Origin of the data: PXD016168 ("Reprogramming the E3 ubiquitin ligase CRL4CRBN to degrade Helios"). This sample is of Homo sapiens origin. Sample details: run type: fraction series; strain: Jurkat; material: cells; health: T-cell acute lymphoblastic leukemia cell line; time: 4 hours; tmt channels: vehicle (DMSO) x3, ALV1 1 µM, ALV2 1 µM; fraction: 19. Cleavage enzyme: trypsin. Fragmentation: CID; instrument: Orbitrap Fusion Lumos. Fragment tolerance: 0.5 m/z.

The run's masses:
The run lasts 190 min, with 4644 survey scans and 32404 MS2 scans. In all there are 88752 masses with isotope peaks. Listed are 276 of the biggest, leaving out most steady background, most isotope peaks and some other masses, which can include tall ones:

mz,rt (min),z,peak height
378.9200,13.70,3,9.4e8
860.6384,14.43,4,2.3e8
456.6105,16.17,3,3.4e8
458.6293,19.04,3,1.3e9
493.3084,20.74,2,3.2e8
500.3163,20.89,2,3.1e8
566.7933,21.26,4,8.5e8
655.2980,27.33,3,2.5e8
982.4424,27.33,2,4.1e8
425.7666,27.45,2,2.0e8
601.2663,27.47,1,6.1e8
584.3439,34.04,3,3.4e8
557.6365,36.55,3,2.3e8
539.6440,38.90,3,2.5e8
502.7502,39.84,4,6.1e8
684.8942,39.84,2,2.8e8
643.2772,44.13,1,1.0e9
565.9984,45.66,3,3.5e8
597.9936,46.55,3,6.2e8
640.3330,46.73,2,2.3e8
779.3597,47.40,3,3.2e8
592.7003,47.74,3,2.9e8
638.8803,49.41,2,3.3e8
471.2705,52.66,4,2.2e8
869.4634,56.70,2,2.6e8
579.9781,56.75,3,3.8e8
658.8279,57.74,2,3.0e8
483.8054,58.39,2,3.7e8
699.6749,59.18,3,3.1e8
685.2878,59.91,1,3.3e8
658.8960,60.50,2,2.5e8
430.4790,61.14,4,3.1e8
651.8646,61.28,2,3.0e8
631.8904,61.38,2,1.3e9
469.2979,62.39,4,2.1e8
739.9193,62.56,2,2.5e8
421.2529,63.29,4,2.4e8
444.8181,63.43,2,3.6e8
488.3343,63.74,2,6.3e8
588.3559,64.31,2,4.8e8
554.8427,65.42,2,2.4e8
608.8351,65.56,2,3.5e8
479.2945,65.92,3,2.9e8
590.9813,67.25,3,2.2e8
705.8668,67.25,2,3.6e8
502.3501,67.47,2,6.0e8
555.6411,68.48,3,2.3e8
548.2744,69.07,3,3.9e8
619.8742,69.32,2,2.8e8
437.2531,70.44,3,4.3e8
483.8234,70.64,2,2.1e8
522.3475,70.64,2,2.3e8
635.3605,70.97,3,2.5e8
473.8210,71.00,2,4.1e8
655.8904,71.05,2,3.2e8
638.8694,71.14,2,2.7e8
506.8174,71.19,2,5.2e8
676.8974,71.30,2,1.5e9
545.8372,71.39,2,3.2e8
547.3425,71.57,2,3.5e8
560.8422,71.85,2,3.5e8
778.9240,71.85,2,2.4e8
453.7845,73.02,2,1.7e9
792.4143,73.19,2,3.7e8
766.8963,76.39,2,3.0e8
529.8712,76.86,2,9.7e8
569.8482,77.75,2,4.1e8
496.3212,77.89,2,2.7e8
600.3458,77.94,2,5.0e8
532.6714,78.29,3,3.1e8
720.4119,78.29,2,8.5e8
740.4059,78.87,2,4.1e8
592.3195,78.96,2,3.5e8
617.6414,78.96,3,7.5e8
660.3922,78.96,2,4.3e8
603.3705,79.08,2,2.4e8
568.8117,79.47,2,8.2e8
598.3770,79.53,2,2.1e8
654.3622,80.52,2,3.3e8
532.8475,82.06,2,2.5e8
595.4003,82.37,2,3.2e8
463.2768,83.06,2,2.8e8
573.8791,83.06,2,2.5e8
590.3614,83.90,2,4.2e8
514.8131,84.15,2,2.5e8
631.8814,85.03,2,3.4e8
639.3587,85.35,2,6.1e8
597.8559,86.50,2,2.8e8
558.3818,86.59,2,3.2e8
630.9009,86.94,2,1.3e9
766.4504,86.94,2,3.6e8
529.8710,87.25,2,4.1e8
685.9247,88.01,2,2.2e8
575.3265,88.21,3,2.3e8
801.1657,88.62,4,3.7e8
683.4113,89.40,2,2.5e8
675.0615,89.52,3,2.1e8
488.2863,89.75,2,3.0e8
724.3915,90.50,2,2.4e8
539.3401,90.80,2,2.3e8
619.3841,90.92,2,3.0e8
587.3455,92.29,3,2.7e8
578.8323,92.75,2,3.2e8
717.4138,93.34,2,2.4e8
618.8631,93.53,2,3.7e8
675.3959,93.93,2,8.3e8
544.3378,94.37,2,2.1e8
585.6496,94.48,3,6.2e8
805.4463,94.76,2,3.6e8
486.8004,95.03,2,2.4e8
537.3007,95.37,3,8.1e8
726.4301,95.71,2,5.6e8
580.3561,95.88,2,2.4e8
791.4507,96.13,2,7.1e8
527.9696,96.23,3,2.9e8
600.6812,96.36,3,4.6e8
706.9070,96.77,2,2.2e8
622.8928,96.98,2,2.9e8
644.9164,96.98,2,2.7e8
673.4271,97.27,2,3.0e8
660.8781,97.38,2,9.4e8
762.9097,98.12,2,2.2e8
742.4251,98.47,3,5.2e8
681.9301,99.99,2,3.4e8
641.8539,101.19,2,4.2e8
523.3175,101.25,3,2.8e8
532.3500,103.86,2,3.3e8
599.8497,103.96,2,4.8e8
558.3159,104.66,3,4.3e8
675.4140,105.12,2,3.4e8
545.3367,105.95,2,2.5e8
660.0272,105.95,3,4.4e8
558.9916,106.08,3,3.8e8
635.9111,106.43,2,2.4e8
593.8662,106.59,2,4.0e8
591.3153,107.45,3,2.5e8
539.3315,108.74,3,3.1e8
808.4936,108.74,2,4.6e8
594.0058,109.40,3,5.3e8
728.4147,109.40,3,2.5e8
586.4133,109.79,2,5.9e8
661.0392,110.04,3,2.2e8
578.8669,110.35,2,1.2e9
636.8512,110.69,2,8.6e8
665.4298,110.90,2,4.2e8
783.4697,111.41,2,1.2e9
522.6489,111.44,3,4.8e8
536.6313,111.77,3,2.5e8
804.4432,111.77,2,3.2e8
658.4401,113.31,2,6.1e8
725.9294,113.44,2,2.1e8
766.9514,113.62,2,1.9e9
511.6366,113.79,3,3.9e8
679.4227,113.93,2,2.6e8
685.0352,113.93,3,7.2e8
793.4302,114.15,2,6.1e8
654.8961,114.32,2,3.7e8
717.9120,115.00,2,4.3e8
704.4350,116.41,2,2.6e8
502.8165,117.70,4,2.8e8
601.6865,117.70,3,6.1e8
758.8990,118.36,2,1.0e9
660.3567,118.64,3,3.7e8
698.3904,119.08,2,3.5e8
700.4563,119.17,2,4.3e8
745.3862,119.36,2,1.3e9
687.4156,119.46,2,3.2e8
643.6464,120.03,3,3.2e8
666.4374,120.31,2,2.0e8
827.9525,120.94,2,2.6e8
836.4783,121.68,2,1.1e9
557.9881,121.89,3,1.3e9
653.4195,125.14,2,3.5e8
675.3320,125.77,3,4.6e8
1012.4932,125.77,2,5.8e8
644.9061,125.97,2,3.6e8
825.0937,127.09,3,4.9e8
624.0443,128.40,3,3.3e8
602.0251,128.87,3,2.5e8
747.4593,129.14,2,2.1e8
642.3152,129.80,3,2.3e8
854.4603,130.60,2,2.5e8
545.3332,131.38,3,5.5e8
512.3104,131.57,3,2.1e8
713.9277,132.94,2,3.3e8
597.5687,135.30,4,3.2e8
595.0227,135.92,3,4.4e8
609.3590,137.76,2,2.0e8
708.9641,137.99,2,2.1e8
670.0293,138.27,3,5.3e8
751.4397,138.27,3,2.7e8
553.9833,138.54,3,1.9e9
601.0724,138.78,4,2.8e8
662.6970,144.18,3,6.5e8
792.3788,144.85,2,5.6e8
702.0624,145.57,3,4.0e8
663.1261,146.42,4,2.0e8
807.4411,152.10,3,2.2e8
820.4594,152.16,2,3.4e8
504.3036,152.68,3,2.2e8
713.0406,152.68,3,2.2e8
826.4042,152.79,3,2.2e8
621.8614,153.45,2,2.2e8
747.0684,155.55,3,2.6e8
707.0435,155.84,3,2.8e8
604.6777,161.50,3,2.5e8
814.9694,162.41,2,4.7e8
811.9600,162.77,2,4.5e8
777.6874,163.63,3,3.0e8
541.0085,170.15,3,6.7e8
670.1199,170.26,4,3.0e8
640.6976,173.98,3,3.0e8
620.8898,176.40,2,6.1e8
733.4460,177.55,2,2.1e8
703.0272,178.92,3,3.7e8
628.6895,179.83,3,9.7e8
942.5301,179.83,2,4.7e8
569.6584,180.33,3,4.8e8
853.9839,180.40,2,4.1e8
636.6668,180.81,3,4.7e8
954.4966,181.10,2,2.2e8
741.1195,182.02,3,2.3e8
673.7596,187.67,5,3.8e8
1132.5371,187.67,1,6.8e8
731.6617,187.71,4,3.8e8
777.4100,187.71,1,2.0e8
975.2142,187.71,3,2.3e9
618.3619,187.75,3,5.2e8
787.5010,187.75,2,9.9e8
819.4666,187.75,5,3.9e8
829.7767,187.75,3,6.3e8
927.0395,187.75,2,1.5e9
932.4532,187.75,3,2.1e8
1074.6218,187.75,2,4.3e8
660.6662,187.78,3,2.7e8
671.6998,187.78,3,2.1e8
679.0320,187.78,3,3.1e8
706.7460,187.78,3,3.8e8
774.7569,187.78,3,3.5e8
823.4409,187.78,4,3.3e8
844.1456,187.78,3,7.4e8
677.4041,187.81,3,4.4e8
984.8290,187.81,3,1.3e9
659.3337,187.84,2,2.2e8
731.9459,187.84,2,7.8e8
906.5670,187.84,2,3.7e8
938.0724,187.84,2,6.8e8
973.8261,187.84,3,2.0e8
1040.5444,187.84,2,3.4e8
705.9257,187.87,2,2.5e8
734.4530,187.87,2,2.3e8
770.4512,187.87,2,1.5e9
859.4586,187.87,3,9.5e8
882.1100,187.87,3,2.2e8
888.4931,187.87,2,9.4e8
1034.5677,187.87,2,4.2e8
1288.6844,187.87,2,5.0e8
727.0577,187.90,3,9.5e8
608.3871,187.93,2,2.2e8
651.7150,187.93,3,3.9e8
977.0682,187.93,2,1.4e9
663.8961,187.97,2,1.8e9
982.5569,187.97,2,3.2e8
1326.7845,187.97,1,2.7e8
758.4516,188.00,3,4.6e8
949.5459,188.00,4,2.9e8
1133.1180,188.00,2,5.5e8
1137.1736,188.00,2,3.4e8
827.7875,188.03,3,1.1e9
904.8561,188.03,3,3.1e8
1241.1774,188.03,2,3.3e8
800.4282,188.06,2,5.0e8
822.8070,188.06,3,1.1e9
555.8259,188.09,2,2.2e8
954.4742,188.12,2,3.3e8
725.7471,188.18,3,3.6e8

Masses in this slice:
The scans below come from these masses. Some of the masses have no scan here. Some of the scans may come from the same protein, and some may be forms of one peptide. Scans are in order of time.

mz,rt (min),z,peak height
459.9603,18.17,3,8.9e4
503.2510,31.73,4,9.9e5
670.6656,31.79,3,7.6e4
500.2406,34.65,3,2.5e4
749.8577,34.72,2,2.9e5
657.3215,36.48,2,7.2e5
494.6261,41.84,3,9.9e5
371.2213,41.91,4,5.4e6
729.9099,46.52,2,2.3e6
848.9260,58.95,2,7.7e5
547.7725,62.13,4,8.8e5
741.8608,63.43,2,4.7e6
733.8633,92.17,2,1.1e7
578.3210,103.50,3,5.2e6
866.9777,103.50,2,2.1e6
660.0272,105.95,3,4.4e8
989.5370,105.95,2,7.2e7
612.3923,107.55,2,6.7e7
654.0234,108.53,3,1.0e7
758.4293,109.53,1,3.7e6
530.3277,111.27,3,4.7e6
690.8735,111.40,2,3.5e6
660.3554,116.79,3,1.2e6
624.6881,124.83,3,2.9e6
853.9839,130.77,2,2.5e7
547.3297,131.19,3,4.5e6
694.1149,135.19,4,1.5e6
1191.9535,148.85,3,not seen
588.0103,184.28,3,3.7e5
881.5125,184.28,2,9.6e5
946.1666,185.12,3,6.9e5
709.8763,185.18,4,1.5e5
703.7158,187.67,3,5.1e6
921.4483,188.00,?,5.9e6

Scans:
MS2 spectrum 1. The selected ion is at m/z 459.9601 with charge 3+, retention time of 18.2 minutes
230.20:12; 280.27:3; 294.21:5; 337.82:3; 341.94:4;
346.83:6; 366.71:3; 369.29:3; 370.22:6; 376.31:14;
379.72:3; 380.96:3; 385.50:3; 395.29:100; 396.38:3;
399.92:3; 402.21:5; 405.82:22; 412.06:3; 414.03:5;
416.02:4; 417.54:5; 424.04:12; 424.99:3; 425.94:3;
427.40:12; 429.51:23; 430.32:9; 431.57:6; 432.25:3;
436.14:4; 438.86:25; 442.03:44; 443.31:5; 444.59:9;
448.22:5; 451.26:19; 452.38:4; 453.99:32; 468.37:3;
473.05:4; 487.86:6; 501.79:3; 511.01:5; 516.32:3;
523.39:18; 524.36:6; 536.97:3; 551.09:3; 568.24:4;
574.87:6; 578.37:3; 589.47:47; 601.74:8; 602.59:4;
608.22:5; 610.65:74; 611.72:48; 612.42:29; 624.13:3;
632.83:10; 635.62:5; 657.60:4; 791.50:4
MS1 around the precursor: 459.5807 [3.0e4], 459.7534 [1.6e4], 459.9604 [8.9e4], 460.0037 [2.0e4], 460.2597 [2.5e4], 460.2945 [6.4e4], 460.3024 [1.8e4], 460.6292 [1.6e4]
Peptide call: (tmt)-K(tmt)SDGGVK(tmt) (probable, 95%)
Marked peaks: 376.31: y1, 395.29: b3^2+, 424.04: b4^2+, 453.99: precursor-H2O^3+, 589.47: y4, 791.50: y6

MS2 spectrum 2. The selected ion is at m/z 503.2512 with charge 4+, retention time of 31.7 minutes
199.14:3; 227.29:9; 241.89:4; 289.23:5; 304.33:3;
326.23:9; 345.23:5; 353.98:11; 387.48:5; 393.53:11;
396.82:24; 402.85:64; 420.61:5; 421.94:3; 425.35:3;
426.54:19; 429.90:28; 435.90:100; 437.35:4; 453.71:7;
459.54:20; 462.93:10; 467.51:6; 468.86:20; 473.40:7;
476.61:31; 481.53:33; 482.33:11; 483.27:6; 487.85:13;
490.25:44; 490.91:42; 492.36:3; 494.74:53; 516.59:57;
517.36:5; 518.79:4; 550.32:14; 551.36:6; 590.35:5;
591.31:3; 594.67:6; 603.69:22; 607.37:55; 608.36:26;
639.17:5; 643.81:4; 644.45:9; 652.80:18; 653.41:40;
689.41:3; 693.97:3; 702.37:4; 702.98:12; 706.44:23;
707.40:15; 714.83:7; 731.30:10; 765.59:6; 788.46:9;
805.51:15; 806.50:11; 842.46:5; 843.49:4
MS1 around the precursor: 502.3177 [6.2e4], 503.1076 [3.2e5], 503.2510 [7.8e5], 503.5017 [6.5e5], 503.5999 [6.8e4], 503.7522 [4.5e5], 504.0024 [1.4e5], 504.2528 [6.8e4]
Peptide call: (tmt)-DHTC(cam)VHPEVVGNFNR (secure, 99%)
Marked peaks: 289.23: y2, 345.23: b1, 353.98: y6^2+, 402.85: b8^3+, 435.90: b9^3+, 468.86: b10^3+, 476.61: y12^3+, 487.85: b11^3+, 490.25: b6^2+, 516.59: y9^2+, 550.32: y4, 551.36: y4 iso1, 590.35: y5-NH3, 591.31: y5-NH3 iso1, 603.69: b8^2+, 607.37: y5, 608.36: y5 iso1, 652.80: b9^2+, 689.41: y6-NH3, 702.37: b10^2+, 706.44: y6, 731.30: b11^2+, 805.51: y7, 842.46: b5

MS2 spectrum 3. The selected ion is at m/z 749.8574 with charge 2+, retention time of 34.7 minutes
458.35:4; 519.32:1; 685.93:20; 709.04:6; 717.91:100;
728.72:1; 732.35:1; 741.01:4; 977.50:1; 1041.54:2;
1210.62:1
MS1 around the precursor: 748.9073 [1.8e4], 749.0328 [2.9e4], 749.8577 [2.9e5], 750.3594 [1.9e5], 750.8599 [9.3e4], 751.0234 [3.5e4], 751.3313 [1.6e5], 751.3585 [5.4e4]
Peptide call: (tmt)-LDVM(ox)M(ox)ETENR (probable, 90%)
Marked peaks: 458.35: b2, 519.32: y4, 741.01: precursor-H2O^2+, 1210.62: b8

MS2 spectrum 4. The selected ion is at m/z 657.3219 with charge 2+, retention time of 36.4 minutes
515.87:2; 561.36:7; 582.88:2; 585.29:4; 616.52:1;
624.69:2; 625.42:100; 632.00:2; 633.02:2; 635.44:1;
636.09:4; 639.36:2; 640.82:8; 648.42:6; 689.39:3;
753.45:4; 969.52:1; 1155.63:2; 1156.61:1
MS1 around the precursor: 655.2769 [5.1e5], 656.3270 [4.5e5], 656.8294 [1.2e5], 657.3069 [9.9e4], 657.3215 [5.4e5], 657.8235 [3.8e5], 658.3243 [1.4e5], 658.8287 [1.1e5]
Peptide call: (tmt)-DTDM(ox)FQVGR (probable, 90%)
Marked peaks: 561.36: b3, 648.42: precursor-H2O^2+, 753.45: y6

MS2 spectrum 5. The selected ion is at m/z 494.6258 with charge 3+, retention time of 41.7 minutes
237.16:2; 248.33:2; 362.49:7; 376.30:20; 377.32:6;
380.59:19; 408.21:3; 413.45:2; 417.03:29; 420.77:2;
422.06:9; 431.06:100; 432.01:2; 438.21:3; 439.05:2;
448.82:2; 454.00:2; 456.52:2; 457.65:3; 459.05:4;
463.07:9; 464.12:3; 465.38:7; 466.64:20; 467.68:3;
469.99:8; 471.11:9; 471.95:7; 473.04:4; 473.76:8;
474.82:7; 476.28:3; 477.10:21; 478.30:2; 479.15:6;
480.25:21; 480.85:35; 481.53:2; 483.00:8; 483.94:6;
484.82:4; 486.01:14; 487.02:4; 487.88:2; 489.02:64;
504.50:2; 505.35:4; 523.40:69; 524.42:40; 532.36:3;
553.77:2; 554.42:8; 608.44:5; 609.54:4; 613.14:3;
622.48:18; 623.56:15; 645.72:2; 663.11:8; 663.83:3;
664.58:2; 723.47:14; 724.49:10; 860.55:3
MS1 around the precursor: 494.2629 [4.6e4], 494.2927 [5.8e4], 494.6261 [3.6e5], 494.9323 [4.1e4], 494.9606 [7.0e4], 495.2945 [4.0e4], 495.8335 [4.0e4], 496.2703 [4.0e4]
Peptide call: (tmt)-HQLDHVFK(tmt) (secure, 99%)
Marked peaks: 376.30: y1, 377.32: y1 iso1, 380.59: y4^2+, 422.06: b5-H2O^2+, 431.06: b5^2+, 480.25: b6^2+, 489.02: precursor-H2O^3+, 523.40: y2, 608.44: b3, 622.48: y3, 723.47: b4, 860.55: b5

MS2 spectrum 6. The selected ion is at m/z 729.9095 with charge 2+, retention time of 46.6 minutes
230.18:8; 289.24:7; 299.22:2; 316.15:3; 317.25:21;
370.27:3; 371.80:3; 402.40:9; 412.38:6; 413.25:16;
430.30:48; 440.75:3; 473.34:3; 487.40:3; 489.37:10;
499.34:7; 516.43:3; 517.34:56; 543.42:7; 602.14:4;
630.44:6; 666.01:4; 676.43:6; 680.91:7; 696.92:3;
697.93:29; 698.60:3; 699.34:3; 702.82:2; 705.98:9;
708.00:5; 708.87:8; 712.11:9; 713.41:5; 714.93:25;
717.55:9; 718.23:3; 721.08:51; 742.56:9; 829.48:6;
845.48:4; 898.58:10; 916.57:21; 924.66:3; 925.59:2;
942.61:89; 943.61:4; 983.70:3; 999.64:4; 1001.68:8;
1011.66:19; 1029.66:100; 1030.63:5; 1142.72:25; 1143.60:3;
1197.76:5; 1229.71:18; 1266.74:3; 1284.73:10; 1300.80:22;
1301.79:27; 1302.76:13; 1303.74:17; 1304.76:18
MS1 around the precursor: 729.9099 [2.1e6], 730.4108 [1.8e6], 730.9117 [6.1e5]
Peptide call: (tmt)-SLSPQSSLPASR (secure, 99%)
Marked peaks: 289.24: a1, 317.25: b1, 402.40: a2, 413.25: y4-NH3, 430.30: y4, 489.37: a3, 499.34: b3-H2O, 517.34: b3, 543.42: y5, 630.44: y6, 717.55: y7, 721.08: precursor-H2O^2+, 742.56: b5, 829.48: b6, 845.48: y8, 898.58: b7-H2O, 916.57: b7, 924.66: y9-H2O, 942.61: y9, 943.61: y9 iso1, 1001.68: a8, 1011.66: b8-H2O, 1029.66: y10 or b8, 1142.72: y11, 1143.60: y11 iso1, 1197.76: b10, 1266.74: b11-H2O, 1284.73: b11

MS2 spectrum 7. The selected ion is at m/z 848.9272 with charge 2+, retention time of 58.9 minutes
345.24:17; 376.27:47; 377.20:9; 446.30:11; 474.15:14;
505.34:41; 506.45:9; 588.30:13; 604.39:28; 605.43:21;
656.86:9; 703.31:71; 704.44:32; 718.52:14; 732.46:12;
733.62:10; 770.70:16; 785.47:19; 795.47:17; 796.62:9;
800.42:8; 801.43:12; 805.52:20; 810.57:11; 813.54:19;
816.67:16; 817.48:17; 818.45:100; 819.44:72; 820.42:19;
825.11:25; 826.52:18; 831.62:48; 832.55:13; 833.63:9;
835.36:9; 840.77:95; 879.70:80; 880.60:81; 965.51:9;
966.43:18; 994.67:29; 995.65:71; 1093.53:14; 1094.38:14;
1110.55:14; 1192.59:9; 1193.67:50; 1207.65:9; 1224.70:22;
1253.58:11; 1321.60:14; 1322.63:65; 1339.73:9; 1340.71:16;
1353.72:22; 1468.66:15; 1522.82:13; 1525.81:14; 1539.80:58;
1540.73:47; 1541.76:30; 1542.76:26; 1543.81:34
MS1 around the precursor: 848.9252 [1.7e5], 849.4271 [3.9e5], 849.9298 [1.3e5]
Peptide call: (tmt)-DENDDFQVEK(tmt) (secure, 99%)
Marked peaks: 345.24: b1, 376.27: y1, 377.20: y1 iso1, 446.30: a2, 474.15: b2, 505.34: y2, 506.45: y2 iso1, 588.30: b3, 604.39: y3, 703.31: b4, 704.44: b4 iso1, 732.46: y4, 800.42: b5-H2O, 801.43: b5-NH3, 818.45: b5, 840.77: precursor-NH3^2+, 879.70: y5, 965.51: b6, 994.67: y6, 1093.53: b7, 1192.59: b8, 1321.60: b9

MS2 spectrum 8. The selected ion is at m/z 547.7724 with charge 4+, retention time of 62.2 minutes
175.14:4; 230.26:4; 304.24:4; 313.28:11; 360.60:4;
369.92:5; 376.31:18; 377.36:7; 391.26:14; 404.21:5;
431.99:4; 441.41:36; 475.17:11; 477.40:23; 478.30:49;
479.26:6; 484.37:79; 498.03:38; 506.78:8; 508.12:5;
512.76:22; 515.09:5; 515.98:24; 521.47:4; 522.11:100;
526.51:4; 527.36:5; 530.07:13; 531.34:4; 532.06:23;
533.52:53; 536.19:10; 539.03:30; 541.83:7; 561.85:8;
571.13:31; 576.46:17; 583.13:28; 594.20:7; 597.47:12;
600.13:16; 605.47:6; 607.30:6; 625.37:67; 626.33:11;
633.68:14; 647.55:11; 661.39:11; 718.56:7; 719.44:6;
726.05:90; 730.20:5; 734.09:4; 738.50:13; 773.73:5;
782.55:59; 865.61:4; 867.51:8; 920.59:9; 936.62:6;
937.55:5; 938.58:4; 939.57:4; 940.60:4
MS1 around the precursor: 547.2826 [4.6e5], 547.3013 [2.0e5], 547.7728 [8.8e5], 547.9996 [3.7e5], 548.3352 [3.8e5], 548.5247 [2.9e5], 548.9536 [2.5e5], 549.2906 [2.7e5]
Peptide call: (tmt)-LEHHSTQMQELFSSER (secure, 99%)
Marked peaks: 175.14: y1, 304.24: y2, 313.28: y5^2+, 391.26: y3, 441.41: b9^3+, 478.30: y4, 479.26: y4 iso1, 484.37: b10^3+, 498.03: y8^2+, 522.11: b11^3+, 532.06: b7^2+, 571.13: b12^3+, 597.47: b8^2+, 600.13: b13^3+, 607.30: y5-H2O, 625.37: y5, 626.33: y5 iso1, 661.39: b9^2+, 726.05: b10^2+, 738.50: y6, 782.55: b11^2+, 867.51: y7

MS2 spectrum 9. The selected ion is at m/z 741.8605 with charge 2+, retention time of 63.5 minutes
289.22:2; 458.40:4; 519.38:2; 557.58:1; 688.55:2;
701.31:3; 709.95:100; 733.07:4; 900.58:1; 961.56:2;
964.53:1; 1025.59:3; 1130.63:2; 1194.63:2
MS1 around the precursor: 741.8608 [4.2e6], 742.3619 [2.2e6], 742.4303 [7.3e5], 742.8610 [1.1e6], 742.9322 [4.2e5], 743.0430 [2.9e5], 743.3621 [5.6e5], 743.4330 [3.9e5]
Compared with scan 3, the neutral mass is about 15.99 Da lighter. The peaks in common include that scan's b2 and y4. Moved by the same mass: that scan's b8 to 1194.63.
Peptide call: (tmt)-LDVMM(ox)ETENR (favoured, 80%); else (tmt)-LDVM(ox)METENR (outside chance, 10%)
The fragments leave the site open.
Marked peaks for the first candidate: 289.22: y2, 458.40: b2, 519.38: y4, 688.55: b4, 733.07: precursor-H2O^2+, 964.53: b6, 1025.59: y8, 1194.63: b8

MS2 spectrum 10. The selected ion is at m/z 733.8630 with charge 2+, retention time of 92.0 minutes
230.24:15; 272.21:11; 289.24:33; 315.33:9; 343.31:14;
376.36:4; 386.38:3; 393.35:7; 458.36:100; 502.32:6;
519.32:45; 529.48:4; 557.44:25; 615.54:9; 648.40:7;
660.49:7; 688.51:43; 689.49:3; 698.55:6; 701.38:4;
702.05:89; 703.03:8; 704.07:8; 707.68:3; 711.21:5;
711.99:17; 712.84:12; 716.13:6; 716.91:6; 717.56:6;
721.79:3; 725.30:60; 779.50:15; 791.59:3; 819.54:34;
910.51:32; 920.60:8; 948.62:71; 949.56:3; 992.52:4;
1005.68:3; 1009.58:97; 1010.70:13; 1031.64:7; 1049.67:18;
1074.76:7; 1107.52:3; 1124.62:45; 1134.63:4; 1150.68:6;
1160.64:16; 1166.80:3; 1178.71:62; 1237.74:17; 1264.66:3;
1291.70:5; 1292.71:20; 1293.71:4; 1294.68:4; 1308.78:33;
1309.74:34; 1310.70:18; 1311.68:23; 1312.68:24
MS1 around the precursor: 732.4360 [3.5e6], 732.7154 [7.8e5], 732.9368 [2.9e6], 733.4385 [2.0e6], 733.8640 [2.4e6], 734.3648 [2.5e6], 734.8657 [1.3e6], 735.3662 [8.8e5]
Relative to scan 3, this peptide measures about 31.99 Da lighter. Shared peaks include that scan's b2 and y4. Moved by the same mass: that scan's b8 to 1178.71.
Peptide call: (tmt)-LDVMMETENR (secure, 99%)
Marked peaks: 272.21: y2-NH3, 289.24: y2, 315.33: a1, 343.31: b1, 458.36: b2, 502.32: y4-NH3, 519.32: y4, 529.48: a3, 557.44: b3, 648.40: y5, 660.49: a4, 688.51: b4, 689.49: b4 iso1, 725.30: precursor-H2O^2+, 779.50: y6, 791.59: a5, 819.54: b5, 910.51: y7, 920.60: a6, 948.62: b6, 949.56: b6 iso1, 992.52: y8-NH3, 1009.58: y8, 1010.70: y8 iso1, 1031.64: b7-H2O, 1049.67: b7, 1107.52: y9-NH3, 1124.62: y9, 1150.68: a8, 1160.64: b8-H2O, 1178.71: b8, 1264.66: a9, 1292.71: b9, 1293.71: b9 iso1

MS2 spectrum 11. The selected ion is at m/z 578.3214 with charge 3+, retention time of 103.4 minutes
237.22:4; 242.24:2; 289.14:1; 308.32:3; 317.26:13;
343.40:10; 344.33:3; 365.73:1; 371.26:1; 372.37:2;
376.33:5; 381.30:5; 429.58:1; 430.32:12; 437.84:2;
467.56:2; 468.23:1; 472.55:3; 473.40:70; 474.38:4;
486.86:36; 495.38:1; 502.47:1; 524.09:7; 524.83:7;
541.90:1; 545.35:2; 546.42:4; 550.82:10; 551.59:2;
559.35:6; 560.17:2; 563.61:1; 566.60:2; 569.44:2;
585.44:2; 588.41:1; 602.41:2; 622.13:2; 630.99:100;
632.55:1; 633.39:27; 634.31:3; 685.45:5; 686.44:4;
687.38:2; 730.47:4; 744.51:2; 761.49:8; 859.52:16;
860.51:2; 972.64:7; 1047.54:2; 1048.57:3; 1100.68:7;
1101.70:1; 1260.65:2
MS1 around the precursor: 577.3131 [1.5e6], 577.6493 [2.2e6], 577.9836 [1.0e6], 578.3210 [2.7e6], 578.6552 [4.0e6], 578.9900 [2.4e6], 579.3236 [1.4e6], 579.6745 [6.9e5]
Peptide call: (tmt)-IC(cam)VQELQC(cam)PK(tmt) (secure, 99%)
Marked peaks: 237.22: y2^2+, 317.26: y3^2+, 343.40: b1, 376.33: y1, 381.30: y4^2+, 430.32: b5^2+, 437.84: y5^2+, 473.40: y2, 474.38: y2 iso1, 486.86: b6^2+, 550.82: b7^2+, 566.60: y7^2+, 602.41: b3, 630.99: b8^2+, 633.39: y3, 634.31: y3 iso1, 730.47: b4, 761.49: y4, 859.52: b5, 860.51: b5 iso1, 972.64: b6, 1100.68: b7, 1101.70: b7 iso1, 1260.65: b8

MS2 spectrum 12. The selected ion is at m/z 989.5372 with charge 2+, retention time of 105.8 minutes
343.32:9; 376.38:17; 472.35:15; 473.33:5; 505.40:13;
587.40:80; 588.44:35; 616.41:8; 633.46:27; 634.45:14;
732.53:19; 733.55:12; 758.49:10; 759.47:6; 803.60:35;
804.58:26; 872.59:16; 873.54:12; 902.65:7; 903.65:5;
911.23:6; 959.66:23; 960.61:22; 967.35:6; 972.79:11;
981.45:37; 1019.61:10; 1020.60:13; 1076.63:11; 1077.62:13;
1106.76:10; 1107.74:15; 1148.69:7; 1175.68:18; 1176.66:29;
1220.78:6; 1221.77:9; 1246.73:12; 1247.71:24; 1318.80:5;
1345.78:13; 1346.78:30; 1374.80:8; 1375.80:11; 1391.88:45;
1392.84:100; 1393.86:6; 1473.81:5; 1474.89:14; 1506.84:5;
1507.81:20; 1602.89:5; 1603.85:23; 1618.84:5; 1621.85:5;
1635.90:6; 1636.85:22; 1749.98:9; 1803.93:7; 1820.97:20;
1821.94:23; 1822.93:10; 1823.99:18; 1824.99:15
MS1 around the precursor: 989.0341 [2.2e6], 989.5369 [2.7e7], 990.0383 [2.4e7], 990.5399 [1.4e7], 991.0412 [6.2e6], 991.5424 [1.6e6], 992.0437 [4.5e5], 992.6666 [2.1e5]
Peptide call: (tmt)-IEDGNNFGVAVQEK(tmt) (secure, 99%)
Marked peaks: 343.32: b1, 376.38: y1, 472.35: b2, 473.33: b2 iso1, 505.40: y2, 587.40: b3, 588.44: b3 iso1, 633.46: y3, 634.45: y3 iso1, 732.53: y4, 733.55: y4 iso1, 758.49: b5, 759.47: b5 iso1, 803.60: y5, 872.59: b6, 902.65: y6, 903.65: y6 iso1, 959.66: y7, 981.45: precursor-NH3^2+, 1019.61: b7, 1076.63: b8, 1106.76: y8, 1175.68: b9, 1220.78: y9, 1246.73: b10, 1345.78: b11, 1374.80: y11-NH3, 1391.88: y11, 1473.81: b12, 1506.84: y12, 1602.89: b13, 1618.84: y13-NH3, 1635.90: y13

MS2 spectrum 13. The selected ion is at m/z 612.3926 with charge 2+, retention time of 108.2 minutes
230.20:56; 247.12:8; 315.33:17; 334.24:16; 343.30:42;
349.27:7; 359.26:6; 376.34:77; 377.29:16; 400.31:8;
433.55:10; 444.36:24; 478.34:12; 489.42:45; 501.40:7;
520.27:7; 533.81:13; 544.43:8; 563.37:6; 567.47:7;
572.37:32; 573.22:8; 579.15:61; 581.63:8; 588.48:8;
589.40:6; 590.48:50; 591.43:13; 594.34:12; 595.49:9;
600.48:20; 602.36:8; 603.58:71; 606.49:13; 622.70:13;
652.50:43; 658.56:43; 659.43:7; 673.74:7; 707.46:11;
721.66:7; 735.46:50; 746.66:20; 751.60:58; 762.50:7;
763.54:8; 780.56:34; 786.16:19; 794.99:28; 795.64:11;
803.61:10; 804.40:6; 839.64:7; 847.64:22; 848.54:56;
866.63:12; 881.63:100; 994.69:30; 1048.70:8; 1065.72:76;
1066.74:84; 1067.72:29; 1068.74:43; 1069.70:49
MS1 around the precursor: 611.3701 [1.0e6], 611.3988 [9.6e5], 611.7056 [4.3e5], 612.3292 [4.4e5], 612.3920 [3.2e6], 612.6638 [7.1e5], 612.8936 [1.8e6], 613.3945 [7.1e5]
Peptide call: (tmt)-FTSGIIK(tmt) (secure, 99%)
Marked peaks: 349.27: a1, 359.26: y1-NH3, 376.34: y1, 377.29: b1, 478.34: b2, 489.42: y2, 602.36: y3, 603.58: precursor-H2O^2+, 707.46: a5, 735.46: b5, 746.66: y5, 847.64: y6, 848.54: b6

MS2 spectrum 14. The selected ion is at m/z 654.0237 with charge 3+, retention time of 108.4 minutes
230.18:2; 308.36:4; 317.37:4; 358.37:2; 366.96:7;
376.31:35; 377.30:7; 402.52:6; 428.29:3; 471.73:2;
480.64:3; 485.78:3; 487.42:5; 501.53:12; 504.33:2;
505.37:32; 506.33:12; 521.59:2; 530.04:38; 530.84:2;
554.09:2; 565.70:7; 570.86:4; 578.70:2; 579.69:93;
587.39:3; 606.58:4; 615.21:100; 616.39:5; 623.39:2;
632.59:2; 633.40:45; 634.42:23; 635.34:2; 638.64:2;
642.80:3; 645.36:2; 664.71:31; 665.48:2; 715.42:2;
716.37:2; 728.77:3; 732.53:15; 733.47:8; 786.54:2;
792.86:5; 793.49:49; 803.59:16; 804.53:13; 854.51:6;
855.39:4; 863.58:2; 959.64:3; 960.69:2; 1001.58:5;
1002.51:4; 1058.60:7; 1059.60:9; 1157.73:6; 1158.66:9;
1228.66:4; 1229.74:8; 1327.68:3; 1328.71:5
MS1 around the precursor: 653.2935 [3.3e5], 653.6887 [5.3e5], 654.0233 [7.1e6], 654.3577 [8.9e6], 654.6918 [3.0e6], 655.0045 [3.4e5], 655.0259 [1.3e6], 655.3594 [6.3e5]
Compared with scan 12, the neutral mass is about 18.01 Da lighter. Shared peaks include that scan's y1, y2, y3, y4, y5 and y7. Moved by the same mass: scan 12's b6 to 854.51, b7 to 1001.58, b8 to 1058.60, b9 to 1157.73, b10 to 1228.66.
Peptide call: (tmt)-IED(-h2o)GNNFGVAVQEK(tmt) (uncertain, 55%); else (tmt)-IE(-h2o)DGNNFGVAVQEK(tmt) (outside chance, 25%)
The fragments leave the site open.
Marked peaks for the first candidate: 317.37: y3^2+, 358.37: y1-H2O, 366.96: y4^2+, 376.31: y1, 377.30: y1 iso1, 402.52: y5^2+, 480.64: y7^2+, 487.42: y2-H2O, 501.53: b7^2+, 505.37: y2, 506.33: y2 iso1, 530.04: b8^2+, 579.69: b9^2+, 615.21: b10^2+, 633.40: y3, 634.42: y3 iso1, 664.71: b11^2+, 715.42: y4-NH3, 732.53: y4, 733.47: y4 iso1, 786.54: y5-NH3, 803.59: y5, 854.51: b6, 855.39: b6 iso1, 959.64: y7, 960.69: y7 iso1, 1001.58: b7, 1058.60: b8, 1157.73: b9, 1228.66: b10, 1327.68: b11

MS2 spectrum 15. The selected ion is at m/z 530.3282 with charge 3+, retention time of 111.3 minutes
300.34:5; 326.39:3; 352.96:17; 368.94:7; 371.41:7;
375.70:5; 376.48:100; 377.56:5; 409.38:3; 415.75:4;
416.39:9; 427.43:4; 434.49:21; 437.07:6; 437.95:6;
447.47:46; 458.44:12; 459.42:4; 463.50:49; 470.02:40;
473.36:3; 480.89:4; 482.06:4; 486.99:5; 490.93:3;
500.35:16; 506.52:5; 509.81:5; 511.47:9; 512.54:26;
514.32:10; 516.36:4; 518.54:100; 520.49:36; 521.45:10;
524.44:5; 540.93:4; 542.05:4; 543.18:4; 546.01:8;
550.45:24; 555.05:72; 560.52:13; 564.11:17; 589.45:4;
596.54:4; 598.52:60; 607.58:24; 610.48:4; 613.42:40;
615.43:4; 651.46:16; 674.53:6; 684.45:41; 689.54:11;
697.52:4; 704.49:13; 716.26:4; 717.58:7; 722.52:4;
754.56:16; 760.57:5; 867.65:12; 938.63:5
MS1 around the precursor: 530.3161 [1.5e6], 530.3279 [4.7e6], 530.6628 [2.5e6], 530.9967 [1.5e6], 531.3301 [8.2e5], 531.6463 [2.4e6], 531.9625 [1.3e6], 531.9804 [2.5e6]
Peptide call: no confident match

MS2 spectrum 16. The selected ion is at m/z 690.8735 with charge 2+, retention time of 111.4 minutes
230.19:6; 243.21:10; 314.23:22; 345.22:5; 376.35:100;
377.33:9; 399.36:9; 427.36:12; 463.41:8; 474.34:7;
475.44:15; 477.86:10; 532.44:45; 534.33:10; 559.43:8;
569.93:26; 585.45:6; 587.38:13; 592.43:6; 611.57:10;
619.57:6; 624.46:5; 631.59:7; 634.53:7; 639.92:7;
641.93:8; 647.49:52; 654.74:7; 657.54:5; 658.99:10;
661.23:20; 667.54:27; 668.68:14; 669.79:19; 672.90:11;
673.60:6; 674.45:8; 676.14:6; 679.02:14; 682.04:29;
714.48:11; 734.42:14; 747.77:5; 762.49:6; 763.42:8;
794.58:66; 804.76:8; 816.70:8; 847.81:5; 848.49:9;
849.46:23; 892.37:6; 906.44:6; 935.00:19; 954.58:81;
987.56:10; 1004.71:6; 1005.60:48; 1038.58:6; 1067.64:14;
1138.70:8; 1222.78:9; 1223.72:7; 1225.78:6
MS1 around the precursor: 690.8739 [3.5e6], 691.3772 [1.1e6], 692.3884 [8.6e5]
Peptide call: LEALC(cam)FDGVK(tmt) (secure, 99%)
Marked peaks: 243.21: b2, 314.23: b3, 376.35: y1, 377.33: y1 iso1, 399.36: a4, 427.36: b4, 475.44: y2, 477.86: y6^2+, 532.44: y3, 534.33: y7^2+, 559.43: a5, 569.93: y8^2+, 587.38: b5, 634.53: y9^2+, 647.49: y4, 682.04: precursor-H2O^2+, 734.42: b6, 794.58: y5, 849.46: b7, 906.44: b8, 954.58: y6, 987.56: b9-H2O, 1005.60: b9, 1067.64: y7, 1138.70: y8

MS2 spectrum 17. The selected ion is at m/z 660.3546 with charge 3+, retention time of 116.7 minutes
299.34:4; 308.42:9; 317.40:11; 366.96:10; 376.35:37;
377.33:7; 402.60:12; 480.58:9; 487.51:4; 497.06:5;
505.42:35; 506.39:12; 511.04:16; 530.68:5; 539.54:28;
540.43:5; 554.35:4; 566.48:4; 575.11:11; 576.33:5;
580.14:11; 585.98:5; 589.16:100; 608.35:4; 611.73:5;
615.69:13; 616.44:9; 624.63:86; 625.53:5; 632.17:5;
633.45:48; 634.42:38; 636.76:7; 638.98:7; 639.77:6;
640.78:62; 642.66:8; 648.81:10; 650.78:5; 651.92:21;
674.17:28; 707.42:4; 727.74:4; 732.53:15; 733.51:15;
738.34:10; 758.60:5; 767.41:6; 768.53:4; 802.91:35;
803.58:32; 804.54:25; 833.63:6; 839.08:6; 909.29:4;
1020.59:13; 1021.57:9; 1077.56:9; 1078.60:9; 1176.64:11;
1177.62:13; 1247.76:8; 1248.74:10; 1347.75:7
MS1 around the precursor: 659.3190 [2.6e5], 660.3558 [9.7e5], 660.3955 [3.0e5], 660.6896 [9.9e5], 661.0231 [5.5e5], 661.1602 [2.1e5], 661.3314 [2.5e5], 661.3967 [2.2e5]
Against scan 12, this peptide measures about 0.98 Da heavier. Recurring here: that scan's b5, y1, y2, y3, y4 and y5.
Peptide call: (tmt)-IEDGNN(deam)FGVAVQEK(tmt) (favoured, 70%); else (tmt)-IEDGN(deam)NFGVAVQEK(tmt) (outside chance, 20%)
The fragments leave the site open.
Marked peaks for the first candidate: 317.40: y3^2+, 366.96: y4^2+, 376.35: y1, 377.33: y1 iso1, 402.60: y5^2+, 480.58: y7^2+, 505.42: y2, 506.39: y2 iso1, 511.04: b7^2+, 539.54: b8^2+, 580.14: b9-H2O^2+, 589.16: b9^2+, 616.44: y3-NH3 or a4, 624.63: b10^2+, 633.45: y3, 674.17: b11^2+, 732.53: y4, 738.34: b12^2+, 758.60: b5, 803.58: y5, 1020.59: b7, 1021.57: b7 iso1, 1077.56: b8, 1176.64: b9, 1247.76: b10

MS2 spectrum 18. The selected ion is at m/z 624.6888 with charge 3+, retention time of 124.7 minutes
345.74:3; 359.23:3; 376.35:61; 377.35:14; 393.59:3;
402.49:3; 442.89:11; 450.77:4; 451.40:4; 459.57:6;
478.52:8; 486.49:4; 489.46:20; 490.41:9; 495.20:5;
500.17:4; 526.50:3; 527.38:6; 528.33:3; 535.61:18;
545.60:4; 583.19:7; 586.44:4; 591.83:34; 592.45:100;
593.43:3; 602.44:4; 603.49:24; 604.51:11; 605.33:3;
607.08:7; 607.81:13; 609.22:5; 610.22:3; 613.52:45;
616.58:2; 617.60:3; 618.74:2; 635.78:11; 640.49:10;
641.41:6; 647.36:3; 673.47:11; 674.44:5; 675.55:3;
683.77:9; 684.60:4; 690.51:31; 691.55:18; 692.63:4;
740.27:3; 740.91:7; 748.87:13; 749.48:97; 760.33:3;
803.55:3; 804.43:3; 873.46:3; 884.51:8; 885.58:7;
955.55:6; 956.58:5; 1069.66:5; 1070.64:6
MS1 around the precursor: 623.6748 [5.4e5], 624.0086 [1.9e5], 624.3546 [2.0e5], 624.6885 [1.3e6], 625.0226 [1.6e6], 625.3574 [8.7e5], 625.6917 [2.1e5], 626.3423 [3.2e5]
Peptide call: (tmt)-EPALN(deam)EANLSNLK(tmt) (probable, 85%)
Marked peaks: 359.23: b1, 376.35: y1, 377.35: y1 iso1, 442.89: b6^2+, 478.52: b7^2+, 489.46: y2, 527.38: b3, 528.33: b3 iso1, 535.61: b8^2+, 586.44: y3-NH3, 591.83: b9^2+, 603.49: y3, 604.51: y3 iso1, 607.81: y9-H2O^2+, 635.78: b10^2+, 640.49: b4, 673.47: y10^2+ or y4-NH3, 690.51: y4, 691.55: y4 iso1, 803.55: y5, 884.51: b6, 955.55: b7, 1069.66: b8

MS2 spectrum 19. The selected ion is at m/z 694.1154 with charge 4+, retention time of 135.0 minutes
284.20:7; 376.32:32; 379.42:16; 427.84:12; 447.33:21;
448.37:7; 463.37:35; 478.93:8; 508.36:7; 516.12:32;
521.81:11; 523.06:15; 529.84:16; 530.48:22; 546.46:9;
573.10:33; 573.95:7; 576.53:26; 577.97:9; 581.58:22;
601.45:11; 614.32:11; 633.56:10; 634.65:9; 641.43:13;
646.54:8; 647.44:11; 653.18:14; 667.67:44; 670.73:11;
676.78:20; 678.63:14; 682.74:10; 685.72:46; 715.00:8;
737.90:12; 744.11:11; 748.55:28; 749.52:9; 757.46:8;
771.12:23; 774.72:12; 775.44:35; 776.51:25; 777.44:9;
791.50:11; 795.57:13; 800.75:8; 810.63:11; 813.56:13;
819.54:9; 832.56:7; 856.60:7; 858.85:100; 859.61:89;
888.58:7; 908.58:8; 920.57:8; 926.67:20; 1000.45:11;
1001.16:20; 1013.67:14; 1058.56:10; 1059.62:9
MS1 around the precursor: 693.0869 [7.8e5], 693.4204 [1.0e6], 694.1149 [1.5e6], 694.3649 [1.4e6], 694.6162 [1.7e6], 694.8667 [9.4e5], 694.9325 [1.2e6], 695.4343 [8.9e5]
Peptide call: (tmt)-YAHSSPWPAFTETIHADSVAK(tmt) (secure, 99%)
Marked peaks: 376.32: y1, 447.33: y2, 448.37: y2 iso1, 478.93: y7^2+, 529.84: b7^2+, 546.46: y3, 573.10: y14^3+ or a3, 601.45: b3, 633.56: y4, 678.63: b10-H2O^2+, 737.90: b11^2+, 748.55: y5, 749.52: y5 iso1, 757.46: b5-H2O, 774.72: y12^2+, 775.44: b5, 819.54: y6, 858.85: y14^2+, 1000.45: y16^2+, 1013.67: b16^2+, 1058.56: b7

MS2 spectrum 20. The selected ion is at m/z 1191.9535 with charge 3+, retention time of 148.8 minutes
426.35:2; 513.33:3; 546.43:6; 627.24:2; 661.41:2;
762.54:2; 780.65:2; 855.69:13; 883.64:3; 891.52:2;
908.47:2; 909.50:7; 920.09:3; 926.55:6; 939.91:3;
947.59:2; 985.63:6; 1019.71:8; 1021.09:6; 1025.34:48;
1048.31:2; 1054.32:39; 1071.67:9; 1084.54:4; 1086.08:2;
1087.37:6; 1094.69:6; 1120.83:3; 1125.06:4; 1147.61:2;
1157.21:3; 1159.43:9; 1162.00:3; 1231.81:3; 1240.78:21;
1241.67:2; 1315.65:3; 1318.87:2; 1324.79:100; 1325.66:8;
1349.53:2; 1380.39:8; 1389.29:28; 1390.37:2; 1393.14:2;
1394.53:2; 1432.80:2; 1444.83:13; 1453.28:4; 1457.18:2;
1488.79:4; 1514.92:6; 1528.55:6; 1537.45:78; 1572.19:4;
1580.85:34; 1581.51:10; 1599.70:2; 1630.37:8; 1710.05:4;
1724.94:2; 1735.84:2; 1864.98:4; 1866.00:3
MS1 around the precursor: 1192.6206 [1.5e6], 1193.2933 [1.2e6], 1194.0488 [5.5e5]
Peptide call: NSLVSPAQEPAPLQTAMEPQTTVVHNATDGIK(tmt) (secure, 99%)
Marked peaks: 546.43: y3, 661.41: y4, 762.54: y5, 855.69: y14^2+, 883.64: y23^3+, 909.50: b9-NH3, 920.09: y15^2+, 926.55: b9, 947.59: y7, 985.63: y16^2+, 1021.09: y17^2+, 1025.34: y27^3+, 1054.32: y28^3+, 1071.67: y18^2+, 1084.54: y8, 1094.69: b11, 1231.81: y21-H2O^2+, 1240.78: y21^2+, 1324.79: y23^2+, 1380.39: y24-H2O^2+, 1389.29: y24^2+, 1432.80: b14, 1453.28: y25^2+, 1488.79: y26^2+, 1514.92: b29^2+, 1528.55: y27-H2O^2+, 1537.45: y27^2+, 1580.85: y28^2+, 1630.37: y29^2+, 1710.05: y14, 1735.84: b17, 1864.98: b18, 1866.00: b18 iso1

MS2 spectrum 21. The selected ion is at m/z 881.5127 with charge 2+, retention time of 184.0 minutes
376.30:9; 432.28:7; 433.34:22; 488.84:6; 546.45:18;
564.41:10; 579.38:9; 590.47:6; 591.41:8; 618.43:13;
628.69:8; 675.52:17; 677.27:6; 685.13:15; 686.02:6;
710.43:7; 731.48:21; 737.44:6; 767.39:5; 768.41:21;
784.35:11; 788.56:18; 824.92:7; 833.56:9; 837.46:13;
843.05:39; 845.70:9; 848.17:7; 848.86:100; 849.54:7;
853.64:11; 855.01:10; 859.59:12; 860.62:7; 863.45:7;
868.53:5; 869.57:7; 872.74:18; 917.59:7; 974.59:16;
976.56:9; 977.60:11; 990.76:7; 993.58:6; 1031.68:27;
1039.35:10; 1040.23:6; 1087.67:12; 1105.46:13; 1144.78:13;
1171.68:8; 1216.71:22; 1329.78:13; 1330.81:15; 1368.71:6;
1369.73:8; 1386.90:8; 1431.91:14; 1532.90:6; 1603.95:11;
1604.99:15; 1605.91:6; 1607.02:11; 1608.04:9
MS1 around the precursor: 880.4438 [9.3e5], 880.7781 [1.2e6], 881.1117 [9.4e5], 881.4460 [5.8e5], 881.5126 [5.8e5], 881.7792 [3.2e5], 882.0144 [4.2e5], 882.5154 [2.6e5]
Peptide call: (tmt)-TTWINELELGK(tmt) (secure, 99%)
Marked peaks: 376.30: y1, 432.28: b2, 433.34: y2, 546.45: y3, 590.47: a3, 618.43: b3, 675.52: y4, 731.48: b4, 788.56: y5, 872.74: precursor-H2O^2+, 917.59: y6, 974.59: b6, 1031.68: y7, 1087.67: b7, 1144.78: y8, 1216.71: b8, 1329.78: b9, 1330.81: y9, 1368.71: b10-H2O, 1369.73: b10-NH3, 1386.90: b10, 1431.91: y10

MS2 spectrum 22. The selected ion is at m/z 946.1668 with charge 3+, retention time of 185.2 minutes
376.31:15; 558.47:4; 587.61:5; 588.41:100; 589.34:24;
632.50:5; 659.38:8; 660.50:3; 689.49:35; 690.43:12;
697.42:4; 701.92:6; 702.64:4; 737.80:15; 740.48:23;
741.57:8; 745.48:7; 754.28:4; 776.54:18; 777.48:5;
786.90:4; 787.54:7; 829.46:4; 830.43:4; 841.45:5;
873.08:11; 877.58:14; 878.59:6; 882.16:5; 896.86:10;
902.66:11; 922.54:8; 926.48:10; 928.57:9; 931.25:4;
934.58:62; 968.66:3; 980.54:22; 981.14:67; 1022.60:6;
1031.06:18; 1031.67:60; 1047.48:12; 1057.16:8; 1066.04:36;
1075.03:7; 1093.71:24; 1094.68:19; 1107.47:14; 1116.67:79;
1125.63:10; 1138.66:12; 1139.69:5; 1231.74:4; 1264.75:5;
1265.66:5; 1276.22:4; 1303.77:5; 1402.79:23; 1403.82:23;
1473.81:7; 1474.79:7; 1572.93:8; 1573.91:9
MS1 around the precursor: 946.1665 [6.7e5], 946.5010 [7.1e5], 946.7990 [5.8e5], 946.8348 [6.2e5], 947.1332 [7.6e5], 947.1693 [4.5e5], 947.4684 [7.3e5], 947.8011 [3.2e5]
Peptide call: (tmt)-ISSSSC(cam)ELPLVAVC(cam)QVTSTPDK(tmt) (secure, 99%)
Marked peaks: 376.31: y1, 588.41: y3, 589.34: y3 iso1, 689.49: y4, 690.43: y4 iso1, 701.92: b11^2+, 737.80: b12^2+, 776.54: y5, 777.48: y5 iso1, 877.58: y6, 878.59: y6 iso1, 931.25: b15^2+, 980.54: b7, 1031.06: b17^2+, 1093.71: b8, 1094.68: b8 iso1, 1264.75: y9, 1303.77: b10, 1402.79: b11, 1403.82: b11 iso1, 1473.81: b12, 1474.79: b12 iso1, 1572.93: b13, 1573.91: b13 iso1

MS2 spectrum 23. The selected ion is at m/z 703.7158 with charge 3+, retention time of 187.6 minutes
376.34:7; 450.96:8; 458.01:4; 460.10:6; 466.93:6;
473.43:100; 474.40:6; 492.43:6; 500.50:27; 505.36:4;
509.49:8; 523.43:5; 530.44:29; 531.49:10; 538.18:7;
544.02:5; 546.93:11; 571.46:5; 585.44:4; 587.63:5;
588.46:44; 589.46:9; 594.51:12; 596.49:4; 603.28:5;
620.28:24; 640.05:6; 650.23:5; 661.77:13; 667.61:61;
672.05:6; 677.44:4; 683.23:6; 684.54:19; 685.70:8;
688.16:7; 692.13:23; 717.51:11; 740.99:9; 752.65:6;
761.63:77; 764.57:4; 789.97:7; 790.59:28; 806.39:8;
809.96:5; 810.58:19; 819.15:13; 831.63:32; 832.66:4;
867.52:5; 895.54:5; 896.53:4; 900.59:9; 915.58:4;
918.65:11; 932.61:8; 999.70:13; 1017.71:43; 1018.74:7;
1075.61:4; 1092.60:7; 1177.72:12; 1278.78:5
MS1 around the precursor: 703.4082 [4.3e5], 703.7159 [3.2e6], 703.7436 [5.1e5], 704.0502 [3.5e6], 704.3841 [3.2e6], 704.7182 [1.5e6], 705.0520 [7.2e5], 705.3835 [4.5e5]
Peptide call: (tmt)-VIELFSVC(cam)TNEDPK(tmt) (secure, 99%)
Marked peaks: 376.34: y1, 466.93: y6^2+, 473.43: y2, 474.40: y2 iso1, 500.50: b7-H2O^2+, 509.49: b7^2+, 546.93: y7^2+, 588.46: y3, 596.49: y8^2+, 684.54: b4, 685.70: b4 iso1, 717.51: y4, 761.63: b11^2+, 809.96: b12-H2O^2+, 819.15: b12^2+, 831.63: b5, 832.66: b5 iso1, 867.52: b13^2+, 900.59: b6-H2O, 915.58: y6-NH3, 918.65: b6, 932.61: y6, 999.70: b7-H2O, 1017.71: b7, 1018.74: b7 iso1, 1075.61: y7-NH3, 1092.60: y7, 1177.72: b8

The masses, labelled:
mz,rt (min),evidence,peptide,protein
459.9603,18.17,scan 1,(tmt)-K(tmt)SDGGVK(tmt),CAMK2G
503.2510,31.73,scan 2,(tmt)-DHTC(cam)VHPEVVGNFNR,BRIP1
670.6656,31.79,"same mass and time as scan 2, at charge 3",(tmt)-DHTC(cam)VHPEVVGNFNR,BRIP1
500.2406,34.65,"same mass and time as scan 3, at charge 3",(tmt)-LDVM(ox)M(ox)ETENR,GAA
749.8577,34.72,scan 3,(tmt)-LDVM(ox)M(ox)ETENR,GAA
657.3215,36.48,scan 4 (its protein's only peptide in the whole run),(tmt)-DTDM(ox)FQVGR,PELI2 (rests on one peptide)
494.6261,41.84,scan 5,(tmt)-HQLDHVFK(tmt),CLUH
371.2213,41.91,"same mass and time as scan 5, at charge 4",(tmt)-HQLDHVFK(tmt),CLUH
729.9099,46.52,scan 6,(tmt)-SLSPQSSLPASR,PDLIM2
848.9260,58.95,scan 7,(tmt)-DENDDFQVEK(tmt),BRIP1
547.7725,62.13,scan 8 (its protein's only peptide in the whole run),(tmt)-LEHHSTQMQELFSSER,KIF15 (rests on one peptide)
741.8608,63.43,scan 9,(tmt)-LDVMM(ox)ETENR (site uncertain),GAA
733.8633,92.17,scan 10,(tmt)-LDVMMETENR,GAA
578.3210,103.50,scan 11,(tmt)-IC(cam)VQELQC(cam)PK(tmt),BRIP1
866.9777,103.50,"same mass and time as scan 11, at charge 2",(tmt)-IC(cam)VQELQC(cam)PK(tmt),BRIP1
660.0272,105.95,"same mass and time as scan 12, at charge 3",(tmt)-IEDGNNFGVAVQEK(tmt),PSME1
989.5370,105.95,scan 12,(tmt)-IEDGNNFGVAVQEK(tmt),PSME1
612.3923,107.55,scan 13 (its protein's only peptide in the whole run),(tmt)-FTSGIIK(tmt),ASPM (rests on one peptide)
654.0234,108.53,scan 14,(tmt)-IED(-h2o)GNNFGVAVQEK(tmt) (uncertain),"PSME1, if the peptide is right"
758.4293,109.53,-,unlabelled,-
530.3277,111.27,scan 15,unlabelled,-
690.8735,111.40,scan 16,LEALC(cam)FDGVK(tmt),EIF1AY
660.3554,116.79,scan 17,(tmt)-IEDGNN(deam)FGVAVQEK(tmt) (site uncertain),PSME1
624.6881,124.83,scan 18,(tmt)-EPALN(deam)EANLSNLK(tmt),PSME1
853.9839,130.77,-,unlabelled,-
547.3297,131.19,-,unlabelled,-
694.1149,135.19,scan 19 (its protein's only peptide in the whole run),(tmt)-YAHSSPWPAFTETIHADSVAK(tmt),MSRB1 (rests on one peptide)
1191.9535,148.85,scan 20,NSLVSPAQEPAPLQTAMEPQTTVVHNATDGIK(tmt),CAMK2G
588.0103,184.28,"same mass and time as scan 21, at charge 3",(tmt)-TTWINELELGK(tmt),BRIP1
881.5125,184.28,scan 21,(tmt)-TTWINELELGK(tmt),BRIP1
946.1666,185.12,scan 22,(tmt)-ISSSSC(cam)ELPLVAVC(cam)QVTSTPDK(tmt),NIT1
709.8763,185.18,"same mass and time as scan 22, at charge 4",(tmt)-ISSSSC(cam)ELPLVAVC(cam)QVTSTPDK(tmt),NIT1
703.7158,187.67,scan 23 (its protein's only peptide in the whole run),(tmt)-VIELFSVC(cam)TNEDPK(tmt),PBK (rests on one peptide)
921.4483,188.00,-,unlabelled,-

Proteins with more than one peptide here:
- Scans 1 and 20: 2 peptides of Calcium/calmodulin-dependent protein kinase type II subunit gamma (CAMK2G, Q13555). These scans cover residues 324-330 and 348-379 of its 558 residues.
- Scans 2, 7, 11 and 21: 4 peptides of Fanconi anemia group J protein (BRIP1, Q9BX63). These scans cover residues 149-158, 280-294, 941-950 and 1215-1225 of its 1249 residues.
- Scans 12, 17 and 18: 2 peptides of Proteasome activator complex subunit 1 (PSME1, Q06323). These scans cover residues 46-58 and 142-155 of its 249 residues. Scan 14 may belong here too.